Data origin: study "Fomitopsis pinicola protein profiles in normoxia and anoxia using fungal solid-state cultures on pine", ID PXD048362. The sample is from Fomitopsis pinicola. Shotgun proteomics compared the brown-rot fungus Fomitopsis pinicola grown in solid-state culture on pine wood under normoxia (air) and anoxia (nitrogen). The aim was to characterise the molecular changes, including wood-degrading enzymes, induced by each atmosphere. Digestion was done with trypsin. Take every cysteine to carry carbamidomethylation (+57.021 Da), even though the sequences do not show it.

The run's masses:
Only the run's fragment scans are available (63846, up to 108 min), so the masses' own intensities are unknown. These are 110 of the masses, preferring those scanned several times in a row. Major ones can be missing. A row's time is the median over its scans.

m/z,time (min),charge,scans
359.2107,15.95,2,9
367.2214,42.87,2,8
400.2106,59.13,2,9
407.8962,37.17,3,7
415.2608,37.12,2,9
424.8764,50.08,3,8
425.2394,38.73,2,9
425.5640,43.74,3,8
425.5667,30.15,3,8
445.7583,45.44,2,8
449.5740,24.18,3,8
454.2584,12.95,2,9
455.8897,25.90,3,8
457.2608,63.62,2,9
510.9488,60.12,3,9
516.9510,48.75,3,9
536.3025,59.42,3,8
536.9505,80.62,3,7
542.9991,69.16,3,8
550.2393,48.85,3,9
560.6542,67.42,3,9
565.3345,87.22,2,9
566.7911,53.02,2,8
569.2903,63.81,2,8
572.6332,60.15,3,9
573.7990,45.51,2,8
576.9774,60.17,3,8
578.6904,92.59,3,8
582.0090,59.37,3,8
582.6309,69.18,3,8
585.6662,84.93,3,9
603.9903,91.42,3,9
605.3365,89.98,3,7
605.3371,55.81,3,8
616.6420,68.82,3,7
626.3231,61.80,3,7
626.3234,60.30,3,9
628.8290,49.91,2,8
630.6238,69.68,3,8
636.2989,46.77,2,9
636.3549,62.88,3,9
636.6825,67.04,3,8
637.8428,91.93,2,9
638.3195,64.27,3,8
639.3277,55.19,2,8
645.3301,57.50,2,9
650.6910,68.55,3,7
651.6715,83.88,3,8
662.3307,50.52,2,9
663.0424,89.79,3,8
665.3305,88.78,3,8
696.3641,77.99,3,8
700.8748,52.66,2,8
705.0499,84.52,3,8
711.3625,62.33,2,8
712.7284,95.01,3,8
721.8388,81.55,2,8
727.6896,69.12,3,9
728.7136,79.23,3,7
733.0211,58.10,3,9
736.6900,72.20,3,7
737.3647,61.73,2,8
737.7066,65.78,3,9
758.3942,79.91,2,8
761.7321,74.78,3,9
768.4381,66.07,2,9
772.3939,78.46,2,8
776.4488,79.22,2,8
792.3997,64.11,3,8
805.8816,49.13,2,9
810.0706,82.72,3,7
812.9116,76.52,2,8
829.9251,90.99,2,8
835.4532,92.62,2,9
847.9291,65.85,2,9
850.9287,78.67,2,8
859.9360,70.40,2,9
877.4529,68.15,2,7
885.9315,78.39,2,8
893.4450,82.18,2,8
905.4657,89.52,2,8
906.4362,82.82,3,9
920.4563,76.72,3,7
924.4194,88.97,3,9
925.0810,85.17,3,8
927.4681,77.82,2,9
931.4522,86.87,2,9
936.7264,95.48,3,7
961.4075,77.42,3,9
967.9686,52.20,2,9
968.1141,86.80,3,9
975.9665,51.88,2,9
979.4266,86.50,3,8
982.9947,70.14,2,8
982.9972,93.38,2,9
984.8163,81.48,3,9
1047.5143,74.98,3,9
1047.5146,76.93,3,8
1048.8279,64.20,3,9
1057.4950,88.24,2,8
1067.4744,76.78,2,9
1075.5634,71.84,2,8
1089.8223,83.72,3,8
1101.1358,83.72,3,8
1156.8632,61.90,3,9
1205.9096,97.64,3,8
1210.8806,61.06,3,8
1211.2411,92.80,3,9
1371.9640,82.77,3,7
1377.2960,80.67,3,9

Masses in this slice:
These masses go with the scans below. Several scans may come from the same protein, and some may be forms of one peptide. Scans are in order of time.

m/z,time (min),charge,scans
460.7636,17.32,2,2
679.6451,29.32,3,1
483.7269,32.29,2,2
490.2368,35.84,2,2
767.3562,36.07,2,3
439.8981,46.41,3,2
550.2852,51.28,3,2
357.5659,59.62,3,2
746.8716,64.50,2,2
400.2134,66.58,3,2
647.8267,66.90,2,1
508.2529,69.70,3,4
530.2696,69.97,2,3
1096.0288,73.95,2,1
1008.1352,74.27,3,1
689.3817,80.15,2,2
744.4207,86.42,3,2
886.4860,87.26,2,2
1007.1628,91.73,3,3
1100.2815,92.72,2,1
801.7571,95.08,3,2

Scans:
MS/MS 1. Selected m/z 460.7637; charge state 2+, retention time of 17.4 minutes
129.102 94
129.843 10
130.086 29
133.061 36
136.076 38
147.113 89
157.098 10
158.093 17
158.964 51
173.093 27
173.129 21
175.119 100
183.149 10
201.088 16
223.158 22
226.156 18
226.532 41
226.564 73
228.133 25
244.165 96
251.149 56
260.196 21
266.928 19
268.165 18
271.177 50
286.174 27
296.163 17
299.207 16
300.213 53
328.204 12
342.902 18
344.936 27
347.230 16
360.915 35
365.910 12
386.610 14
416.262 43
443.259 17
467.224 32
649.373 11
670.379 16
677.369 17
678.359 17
Top hit: HLSEPIPK, 0.90
From: SMP-30/Gluconolactonase/LRE-like region domain-containing protein (FOMPIDRAFT_50998, S8EFR9, Fomitopsis schrenkii)
Explained peaks: y1-H2O at 129.102; y1-NH3 at 130.086; y1 at 147.113; a2 at 223.158; y2-H2O at 226.156; y2 at 244.165; b2 at 251.149; b4 at 467.224; y6 at 670.379; b6 at 677.369

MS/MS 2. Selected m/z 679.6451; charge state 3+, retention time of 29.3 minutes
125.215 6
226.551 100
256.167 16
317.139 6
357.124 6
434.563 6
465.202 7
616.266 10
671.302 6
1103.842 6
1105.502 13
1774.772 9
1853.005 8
Top hit: AALITACCAPDGDAKAM(ox)ER, 0.60 or anything else, 0.40
From: Heme peroxidase (FOMPIDRAFT_1052690, S8DVE2, Fomitopsis schrenkii), if the peptide is right
Explained peaks: b3 at 256.167; y10 at 1105.502

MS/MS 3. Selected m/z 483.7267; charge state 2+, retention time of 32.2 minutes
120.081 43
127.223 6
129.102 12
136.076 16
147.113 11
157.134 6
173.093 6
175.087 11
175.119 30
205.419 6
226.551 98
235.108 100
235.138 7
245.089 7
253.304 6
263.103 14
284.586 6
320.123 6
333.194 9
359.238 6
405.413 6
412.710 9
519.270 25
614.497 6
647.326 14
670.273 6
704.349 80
Top hit: DFGQCAIR, 0.99
From: Formamidase (FOMPIDRAFT_1063503, S8EV26, Fomitopsis schrenkii)
Explained peaks: F immonium at 120.081; y1 at 175.119; a2 at 235.108; b2-H2O at 245.089; b2 at 263.103; b3 at 320.123; y3 at 359.238; y4 at 519.270; y5 at 647.326; y6 at 704.349

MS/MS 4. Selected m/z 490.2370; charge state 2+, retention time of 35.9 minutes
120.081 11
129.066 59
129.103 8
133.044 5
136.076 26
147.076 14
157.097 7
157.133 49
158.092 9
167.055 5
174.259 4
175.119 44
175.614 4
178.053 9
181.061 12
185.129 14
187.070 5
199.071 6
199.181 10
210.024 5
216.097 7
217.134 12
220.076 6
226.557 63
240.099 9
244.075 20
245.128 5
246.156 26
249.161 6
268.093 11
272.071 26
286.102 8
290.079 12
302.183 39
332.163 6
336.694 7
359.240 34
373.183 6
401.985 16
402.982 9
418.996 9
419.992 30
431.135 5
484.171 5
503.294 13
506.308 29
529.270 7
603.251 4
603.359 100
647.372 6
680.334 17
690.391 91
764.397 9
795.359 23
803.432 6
Top hit: ECSPFLAR, 0.99
From: Heme peroxidase (FOMPIDRAFT_1052690, S8DVE2, Fomitopsis schrenkii)
Explained peaks: F immonium at 120.081; C(cam) immonium at 133.044; internal LA-CO at 157.133; y1-NH3 at 158.092; y1 at 175.119; internal LA at 185.129; internal PF-CO at 217.134; internal PF at 245.128; y2 at 246.156; b2-H2O at 272.071; b2 at 290.079; y5^2+ at 302.183; y6-H2O^2+ at 336.694; y3 at 359.240; y4 at 506.308; y5 at 603.359; y6 at 690.391

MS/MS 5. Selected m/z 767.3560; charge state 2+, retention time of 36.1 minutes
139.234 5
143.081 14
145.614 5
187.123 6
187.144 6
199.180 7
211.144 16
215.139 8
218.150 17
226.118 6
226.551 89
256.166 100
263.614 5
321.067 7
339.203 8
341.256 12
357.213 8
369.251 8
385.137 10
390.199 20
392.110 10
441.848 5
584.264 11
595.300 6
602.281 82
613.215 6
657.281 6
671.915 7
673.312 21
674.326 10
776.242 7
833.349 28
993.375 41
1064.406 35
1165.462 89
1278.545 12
Top hit: AALITACCAPDGDAK, 0.99
From: Heme peroxidase (FOMPIDRAFT_1052690, S8DVE2, Fomitopsis schrenkii)
Explained peaks: b2 at 143.081; internal IT-CO at 187.144; internal IT at 215.139; y2 at 218.150; b3 at 256.166; internal CC at 321.067; a4 at 341.256; b4 at 369.251; internal PDGD at 385.137; y4 at 390.199; y6-H2O at 584.264; y6 at 602.281; y7 at 673.312; y8 at 833.349; y9 at 993.375; y10 at 1064.406; y11 at 1165.462; y12 at 1278.545

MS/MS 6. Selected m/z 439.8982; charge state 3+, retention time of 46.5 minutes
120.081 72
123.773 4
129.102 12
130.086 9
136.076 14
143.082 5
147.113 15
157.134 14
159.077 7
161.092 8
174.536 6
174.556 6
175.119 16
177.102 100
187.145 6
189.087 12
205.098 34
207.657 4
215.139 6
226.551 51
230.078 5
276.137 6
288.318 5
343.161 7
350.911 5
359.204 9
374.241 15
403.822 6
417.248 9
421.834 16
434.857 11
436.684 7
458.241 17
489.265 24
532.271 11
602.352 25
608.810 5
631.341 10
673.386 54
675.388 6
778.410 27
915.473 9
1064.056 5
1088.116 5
Top hit: TSTLHFVDIER, 0.99
From: SMP-30/Gluconolactonase/LRE-like region domain-containing protein (FOMPIDRAFT_50998, S8EFR9, Fomitopsis schrenkii)
Explained peaks: F immonium at 120.081; a2 at 161.092; y1 at 175.119; b2 at 189.087; y3 at 417.248; y7^2+ at 458.241; y4 at 532.271; y10^2+ at 608.810; y5 at 631.341; y6 at 778.410; y7 at 915.473
Probably mixed in: GFAIDGGLK, 2+, precursor 439.24. Ions: y1 at 147.113; b2 at 205.098; b3 at 276.137; y4 at 374.241; y5 at 489.265; y6 at 602.352; y7 at 673.386

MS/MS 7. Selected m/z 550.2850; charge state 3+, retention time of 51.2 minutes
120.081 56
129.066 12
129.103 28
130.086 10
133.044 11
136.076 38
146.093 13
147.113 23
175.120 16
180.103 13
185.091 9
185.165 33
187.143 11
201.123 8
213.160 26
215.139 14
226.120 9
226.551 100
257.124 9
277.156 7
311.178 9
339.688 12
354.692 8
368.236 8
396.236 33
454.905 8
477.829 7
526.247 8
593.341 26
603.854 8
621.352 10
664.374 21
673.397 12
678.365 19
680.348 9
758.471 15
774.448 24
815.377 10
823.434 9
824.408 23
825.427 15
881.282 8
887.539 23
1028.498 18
Top hit: RAPAPQGFCAGFTLR, 0.99
From: Heme peroxidase (FOMPIDRAFT_1052690, S8DVE2, Fomitopsis schrenkii)
Explained peaks: F immonium at 120.081; C(cam) immonium at 133.044; y1 at 175.120; b6^2+ at 311.178; b7^2+ at 339.688; b4 at 396.236; y5 at 593.341; b6 at 621.352; y6 at 664.374; b7 at 678.365; y7 at 824.408; b8 at 825.427; y9 at 1028.498

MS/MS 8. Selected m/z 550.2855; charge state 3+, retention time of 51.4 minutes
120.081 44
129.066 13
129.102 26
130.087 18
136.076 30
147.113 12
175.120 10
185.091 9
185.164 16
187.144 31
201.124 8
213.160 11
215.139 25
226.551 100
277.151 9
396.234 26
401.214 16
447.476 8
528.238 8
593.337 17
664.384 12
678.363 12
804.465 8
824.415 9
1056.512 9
Same precursor as scan 7 and at about the same time. Recurring here: scan 7's b4, b7, y1, y5, y6 and y7.
Top hit: RAPAPQGFCAGFTLR, 0.90
From: Heme peroxidase (FOMPIDRAFT_1052690, S8DVE2, Fomitopsis schrenkii)
Explained peaks: F immonium at 120.081; y1 at 175.120; b4 at 396.234; y5 at 593.337; y6 at 664.384; b7 at 678.363; y7 at 824.415; b10 at 1056.512

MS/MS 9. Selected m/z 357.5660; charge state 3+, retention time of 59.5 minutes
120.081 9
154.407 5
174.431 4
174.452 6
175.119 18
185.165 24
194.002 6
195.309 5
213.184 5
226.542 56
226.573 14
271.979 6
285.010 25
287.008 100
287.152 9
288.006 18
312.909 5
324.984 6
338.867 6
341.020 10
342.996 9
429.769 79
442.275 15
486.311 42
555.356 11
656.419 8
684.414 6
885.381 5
Top hit: VIFRLPGIR, 0.50 or VIFRLPGLR, 0.50
From: Heme peroxidase (FOMPIDRAFT_1052690, S8DVE2, Fomitopsis schrenkii)
Explained peaks for the leading candidate: F immonium at 120.081; y1 at 175.119; a2 at 185.165; y7^2+ at 429.769; y4 at 442.275; y8^2+ at 486.311; y5 at 555.356

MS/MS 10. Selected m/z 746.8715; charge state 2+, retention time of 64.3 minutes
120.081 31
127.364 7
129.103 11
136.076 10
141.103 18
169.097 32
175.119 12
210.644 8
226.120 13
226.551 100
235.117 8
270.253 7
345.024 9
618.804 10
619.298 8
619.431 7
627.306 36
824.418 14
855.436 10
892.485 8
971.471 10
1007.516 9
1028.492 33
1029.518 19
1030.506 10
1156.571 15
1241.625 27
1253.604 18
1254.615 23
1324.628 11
Relative to scan 7, this peptide measures about 156.10 Da lighter. The peaks in common include that scan's y1, y7 and y9.
Top hit: APAPQGFCAGFTLR, 0.99
From: Heme peroxidase (FOMPIDRAFT_1052690, S8DVE2, Fomitopsis schrenkii)
Explained peaks: F immonium at 120.081; a2 at 141.103; b2 at 169.097; y1 at 175.119; internal PQ at 226.120; y11-NH3^2+ at 618.804; y11^2+ at 627.306; y7 at 824.418; y8 at 971.471; y9 at 1028.492; y10 at 1156.571; y11 at 1253.604; y11 13C at 1254.615; y12 at 1324.628

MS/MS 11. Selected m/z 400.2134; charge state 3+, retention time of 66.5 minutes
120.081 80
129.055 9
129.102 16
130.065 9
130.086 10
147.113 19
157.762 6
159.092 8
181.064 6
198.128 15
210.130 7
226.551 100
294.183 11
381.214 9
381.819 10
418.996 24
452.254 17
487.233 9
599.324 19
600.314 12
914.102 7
Top hit: KGDWLFASFK, 0.99
From: Heme peroxidase (FOMPIDRAFT_1052690, S8DVE2, Fomitopsis schrenkii)
Explained peaks: F immonium at 120.081; y1-H2O at 129.102; y1-NH3 at 130.086; y1 at 147.113; W immonium at 159.092; y2 at 294.183; y3 at 381.214; y4 at 452.254; b4 at 487.233; y5 at 599.324; b5 at 600.314

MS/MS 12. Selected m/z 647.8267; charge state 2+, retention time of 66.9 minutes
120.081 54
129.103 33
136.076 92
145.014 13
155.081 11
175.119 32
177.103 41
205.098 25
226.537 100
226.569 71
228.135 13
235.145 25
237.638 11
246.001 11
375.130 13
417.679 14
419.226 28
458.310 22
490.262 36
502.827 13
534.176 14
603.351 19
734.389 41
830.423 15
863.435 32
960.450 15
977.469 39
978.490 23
Top hit: GFINEMLAGSQK, 0.99
From: Heme peroxidase (FOMPIDRAFT_1052690, S8DVE2, Fomitopsis schrenkii)
Explained peaks: F immonium at 120.081; y1-H2O at 129.103; a2 at 177.103; b2 at 205.098; y4 at 419.226; y5 at 490.262; y6 at 603.351; y7 at 734.389; y8 at 863.435; y9-NH3 at 960.450; y9 at 977.469

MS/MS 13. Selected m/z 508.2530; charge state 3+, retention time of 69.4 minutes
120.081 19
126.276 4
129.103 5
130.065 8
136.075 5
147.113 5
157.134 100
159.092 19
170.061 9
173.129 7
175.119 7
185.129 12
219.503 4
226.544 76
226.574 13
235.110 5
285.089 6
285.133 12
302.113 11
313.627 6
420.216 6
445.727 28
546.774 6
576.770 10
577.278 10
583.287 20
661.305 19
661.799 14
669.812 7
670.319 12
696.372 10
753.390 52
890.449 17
Top hit: AIWDFHGIYASSR, 0.99
From: Formamidase (FOMPIDRAFT_1063503, S8EV26, Fomitopsis schrenkii)
Explained peaks: F immonium at 120.081; Y immonium at 136.075; a2 at 157.134; W immonium at 159.092; y1 at 175.119; b2 at 185.129; internal YA at 235.110; internal FH at 285.133; internal WD at 302.113; y4 at 420.216; y8^2+ at 445.727; y10^2+ at 576.770; y5 at 583.287; y11-NH3^2+ at 661.305; y11^2+ at 669.812; y11^2+ 13C at 670.319; y6 at 696.372; y7 at 753.390; y8 at 890.449

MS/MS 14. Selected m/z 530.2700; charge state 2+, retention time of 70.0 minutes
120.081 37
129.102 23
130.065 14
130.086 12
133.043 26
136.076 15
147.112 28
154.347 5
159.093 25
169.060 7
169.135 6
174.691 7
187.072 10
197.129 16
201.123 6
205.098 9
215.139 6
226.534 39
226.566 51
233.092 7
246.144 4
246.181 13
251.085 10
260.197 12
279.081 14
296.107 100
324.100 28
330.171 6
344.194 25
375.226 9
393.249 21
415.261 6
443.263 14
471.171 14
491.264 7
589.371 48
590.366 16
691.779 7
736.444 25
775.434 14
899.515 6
Top hit: CYFPVFVK, 0.99
From: Formamidase (FOMPIDRAFT_1063503, S8EV26, Fomitopsis schrenkii)
Explained peaks: F immonium at 120.081; y1-H2O at 129.102; y1-NH3 at 130.086; a1 at 133.043; Y immonium at 136.076; y1 at 147.112; internal PV-CO at 169.135; internal PV at 197.129; y2 at 246.181; a2 at 296.107; b2 at 324.100; internal FPV at 344.194; y3 at 393.249; internal PVFV at 443.263; b3 at 471.171; internal FPVF at 491.264; y5 at 589.371; y6 at 736.444; y7 at 899.515

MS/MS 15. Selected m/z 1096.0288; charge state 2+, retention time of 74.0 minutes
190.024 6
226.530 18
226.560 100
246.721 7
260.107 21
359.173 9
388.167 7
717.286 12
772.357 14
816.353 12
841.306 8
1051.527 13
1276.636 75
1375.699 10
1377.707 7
Top hit: VCVQDDVVPQGAGFVDMQVK, 0.90
From: Heme peroxidase (FOMPIDRAFT_1052690, S8DVE2, Fomitopsis schrenkii)
Explained peaks: b2 at 260.107; b3 at 359.173; internal CVQ at 388.167; b6 at 717.286; b7 at 816.353; y10 at 1051.527; y12 at 1276.636; y13 at 1375.699

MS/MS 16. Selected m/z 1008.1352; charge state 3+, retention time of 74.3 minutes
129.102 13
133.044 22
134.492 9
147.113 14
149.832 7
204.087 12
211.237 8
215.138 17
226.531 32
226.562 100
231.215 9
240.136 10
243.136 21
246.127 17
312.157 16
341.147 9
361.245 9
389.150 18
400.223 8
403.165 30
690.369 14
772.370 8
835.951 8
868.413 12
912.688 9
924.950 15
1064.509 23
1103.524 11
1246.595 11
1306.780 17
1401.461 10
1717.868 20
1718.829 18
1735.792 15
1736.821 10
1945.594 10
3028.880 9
Top hit: LECIDWTGAQIGNNDSSDDIKDVDLTK, 0.90
From: Formamidase (FOMPIDRAFT_1063503, S8EV26, Fomitopsis schrenkii)
Explained peaks: y1-H2O at 129.102; C(cam) immonium at 133.044; y1 at 147.113; a2 at 215.138; b2 at 243.136; y3 at 361.245; internal CID at 389.150; b3 at 403.165; y6 at 690.369; y16^2+ at 868.413; y17^2+ at 924.950; y21^2+ at 1103.524; y16 at 1735.792

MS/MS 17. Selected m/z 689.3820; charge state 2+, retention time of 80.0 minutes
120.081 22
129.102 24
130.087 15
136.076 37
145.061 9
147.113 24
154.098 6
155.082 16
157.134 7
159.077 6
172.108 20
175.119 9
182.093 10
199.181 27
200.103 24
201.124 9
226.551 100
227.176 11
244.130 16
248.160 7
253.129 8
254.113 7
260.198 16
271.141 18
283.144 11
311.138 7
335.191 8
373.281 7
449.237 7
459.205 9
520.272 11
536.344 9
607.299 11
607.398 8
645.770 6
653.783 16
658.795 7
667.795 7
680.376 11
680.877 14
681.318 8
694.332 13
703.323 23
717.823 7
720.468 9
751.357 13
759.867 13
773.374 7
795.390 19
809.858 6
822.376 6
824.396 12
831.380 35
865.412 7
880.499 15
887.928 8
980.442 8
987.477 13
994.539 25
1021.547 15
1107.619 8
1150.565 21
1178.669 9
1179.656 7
Top hit: QAALNCIAYLLK, 0.99
From: Formamidase (FOMPIDRAFT_1063503, S8EV26, Fomitopsis schrenkii)
Explained peaks: y1-H2O at 129.102; y1-NH3 at 130.087; Y immonium at 136.076; y1 at 147.113; a2 at 172.108; b2-H2O at 182.093; b2 at 200.103; b3-H2O at 253.129; b3-NH3 at 254.113; y2 at 260.198; b3 at 271.141; y3 at 373.281; internal ALNC at 459.205; y4 at 536.344; precursor-H2O^2+ at 680.376; precursor-NH3^2+ at 680.877; y6 at 720.468; y7 at 880.499; b9-H2O at 987.477; y8 at 994.539; y9 at 1107.619; y10 at 1178.669

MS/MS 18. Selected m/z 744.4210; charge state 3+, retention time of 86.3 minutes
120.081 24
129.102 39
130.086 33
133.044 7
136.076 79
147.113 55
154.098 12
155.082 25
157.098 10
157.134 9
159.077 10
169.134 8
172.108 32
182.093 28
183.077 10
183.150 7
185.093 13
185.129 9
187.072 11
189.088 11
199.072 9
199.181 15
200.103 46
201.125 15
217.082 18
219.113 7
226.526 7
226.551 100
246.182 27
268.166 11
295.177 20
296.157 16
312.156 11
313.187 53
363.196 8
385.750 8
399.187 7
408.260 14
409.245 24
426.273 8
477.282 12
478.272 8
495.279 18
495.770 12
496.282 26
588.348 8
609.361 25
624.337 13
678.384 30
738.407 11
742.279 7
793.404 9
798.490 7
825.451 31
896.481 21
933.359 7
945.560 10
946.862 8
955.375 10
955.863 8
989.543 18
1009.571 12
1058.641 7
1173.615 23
Top hit: FALKQPIFLPSPVDPLYSAK, 0.90
From: Formamidase (FOMPIDRAFT_1063503, S8EV26, Fomitopsis schrenkii)
Explained peaks: F immonium at 120.081; y1-H2O at 129.102; y1-NH3 at 130.086; Y immonium at 136.076; y1 at 147.113; y2-NH3 at 201.125; b2 at 219.113; internal PVD at 312.156; internal SPVD at 399.187; b5 at 588.348; y6 at 678.384; y7 at 793.404; b7 at 798.490; b8 at 945.560; b9 at 1058.641; y11 at 1173.615

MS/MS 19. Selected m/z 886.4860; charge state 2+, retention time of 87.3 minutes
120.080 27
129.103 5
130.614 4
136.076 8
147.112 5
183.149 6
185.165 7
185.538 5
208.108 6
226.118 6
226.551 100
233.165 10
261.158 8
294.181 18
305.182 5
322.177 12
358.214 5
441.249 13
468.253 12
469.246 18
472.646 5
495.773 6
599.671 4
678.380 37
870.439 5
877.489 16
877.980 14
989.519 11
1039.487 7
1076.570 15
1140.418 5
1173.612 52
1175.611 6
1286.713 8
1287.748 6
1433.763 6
Compared with scan 18, this peptide measures about 459.28 Da lighter. Shared peaks include that scan's y1, y6 and y11.
Top hit: QPIFLPSPVDPLYSAK, 0.99
From: Formamidase (FOMPIDRAFT_1063503, S8EV26, Fomitopsis schrenkii)
Explained peaks: F immonium at 120.080; y1-H2O at 129.103; Y immonium at 136.076; y1 at 147.112; b2-H2O at 208.108; b2 at 226.118; internal IF-CO at 233.165; internal IF at 261.158; y3 at 305.182; b3-NH3 at 322.177; internal PIF at 358.214; b4-NH3 at 469.246; y6 at 678.380; precursor-H2O^2+ at 877.489; precursor-NH3^2+ at 877.980; y9 at 989.519; y10 at 1076.570; y11 at 1173.612; y12 at 1286.713; y13 at 1433.763

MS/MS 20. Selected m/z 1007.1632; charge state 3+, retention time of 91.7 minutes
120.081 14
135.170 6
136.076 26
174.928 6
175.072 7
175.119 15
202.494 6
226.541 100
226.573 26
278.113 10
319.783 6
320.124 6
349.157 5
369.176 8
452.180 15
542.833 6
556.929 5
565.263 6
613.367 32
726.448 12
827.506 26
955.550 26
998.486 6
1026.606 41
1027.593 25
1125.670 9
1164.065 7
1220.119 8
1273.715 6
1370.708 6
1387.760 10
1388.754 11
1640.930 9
Top hit: SSYNLQGAGFHGCPGVDFVAQTLPELVR, 0.90
From: Heme peroxidase (FOMPIDRAFT_1052690, S8DVE2, Fomitopsis schrenkii)
Explained peaks: F immonium at 120.081; Y immonium at 136.076; b2 at 175.072; y1 at 175.119; internal YN at 278.113; b3-H2O at 320.124; internal PGVD at 369.176; b4 at 452.180; b5 at 565.263; y5 at 613.367; y6 at 726.448; y7 at 827.506; y8 at 955.550; y9 at 1026.606; y10 at 1125.670; y22^2+ at 1164.065; y12-NH3 at 1370.708; y12 at 1387.760; y12 13C at 1388.754; y15 at 1640.930

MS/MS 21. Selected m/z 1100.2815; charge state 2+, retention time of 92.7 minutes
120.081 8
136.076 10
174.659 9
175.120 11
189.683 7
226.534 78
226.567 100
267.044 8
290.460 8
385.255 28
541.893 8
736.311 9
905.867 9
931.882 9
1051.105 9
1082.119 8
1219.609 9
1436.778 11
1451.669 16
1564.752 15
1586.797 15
Top hit: no confident match

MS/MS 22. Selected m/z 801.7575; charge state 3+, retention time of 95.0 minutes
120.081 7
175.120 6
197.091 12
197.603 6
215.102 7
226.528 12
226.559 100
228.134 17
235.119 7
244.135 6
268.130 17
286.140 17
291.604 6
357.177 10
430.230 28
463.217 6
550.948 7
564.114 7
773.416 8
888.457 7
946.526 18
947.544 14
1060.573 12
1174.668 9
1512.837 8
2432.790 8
Top hit: (ac)-ATAANSVPHPTLISIDPFVPADK, 0.90
From: Formamidase (FOMPIDRAFT_1063503, S8EV26, Fomitopsis schrenkii)
Explained peaks: F immonium at 120.081; b2-H2O at 197.091; b2 at 215.102; b3-H2O at 268.130; b3 at 286.140; b4 at 357.177; y4 at 430.230; y7 at 773.416; y14 at 1512.837

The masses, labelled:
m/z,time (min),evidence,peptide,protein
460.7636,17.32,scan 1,HLSEPIPK,SMP-30/Gluconolactonase/LRE-like region domain-containing protein (S8EFR9)
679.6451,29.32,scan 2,AALITACCAPDGDAKAM(ox)ER (uncertain),"Heme peroxidase (S8DVE2), if the peptide is right"
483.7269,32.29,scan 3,DFGQCAIR,Formamidase (S8EV26)
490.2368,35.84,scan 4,ECSPFLAR,Heme peroxidase (S8DVE2)
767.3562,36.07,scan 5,AALITACCAPDGDAK,Heme peroxidase (S8DVE2)
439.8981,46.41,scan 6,TSTLHFVDIER,SMP-30/Gluconolactonase/LRE-like region domain-containing protein (S8EFR9)
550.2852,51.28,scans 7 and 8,RAPAPQGFCAGFTLR,Heme peroxidase (S8DVE2)
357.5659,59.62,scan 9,VIFRLPGIR (I or L uncertain),Heme peroxidase (S8DVE2)
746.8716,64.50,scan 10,APAPQGFCAGFTLR,Heme peroxidase (S8DVE2)
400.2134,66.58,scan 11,KGDWLFASFK,Heme peroxidase (S8DVE2)
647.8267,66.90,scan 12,GFINEMLAGSQK,Heme peroxidase (S8DVE2)
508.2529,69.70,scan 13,AIWDFHGIYASSR,Formamidase (S8EV26)
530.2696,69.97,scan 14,CYFPVFVK,Formamidase (S8EV26)
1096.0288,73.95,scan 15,VCVQDDVVPQGAGFVDMQVK,Heme peroxidase (S8DVE2)
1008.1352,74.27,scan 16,LECIDWTGAQIGNNDSSDDIKDVDLTK,Formamidase (S8EV26)
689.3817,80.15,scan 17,QAALNCIAYLLK,Formamidase (S8EV26)
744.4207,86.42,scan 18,FALKQPIFLPSPVDPLYSAK,Formamidase (S8EV26)
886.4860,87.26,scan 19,QPIFLPSPVDPLYSAK,Formamidase (S8EV26)
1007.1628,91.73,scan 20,SSYNLQGAGFHGCPGVDFVAQTLPELVR,Heme peroxidase (S8DVE2)
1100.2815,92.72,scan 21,unknown,-
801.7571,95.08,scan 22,(ac)-ATAANSVPHPTLISIDPFVPADK,Formamidase (S8EV26)

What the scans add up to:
- Scans 1 and 6: 2 peptides of SMP-30/Gluconolactonase/LRE-like region domain-containing protein (FOMPIDRAFT_50998, S8EFR9, Fomitopsis schrenkii). These scans cover residues 31-41 and 101-108 of its 315 residues.
- Scans 3, 13, 14, 16, 17, 18, 19 and 22: 8 peptides of Formamidase (FOMPIDRAFT_1063503, S8EV26, Fomitopsis schrenkii). These scans cover residues 2-24, 50-76, 136-148, 245-252, 296-315, 342-353 and 409-416 of its 421 residues.
- Scans 4, 5, 7, 8, 9, 10, 11, 12, 15 and 20: 9 peptides of Heme peroxidase (FOMPIDRAFT_1052690, S8DVE2, Fomitopsis schrenkii). These scans cover residues 873-892, 939-953, 978-1007 and 1029-1080 of its 1111 residues. Scan 2 may belong here too.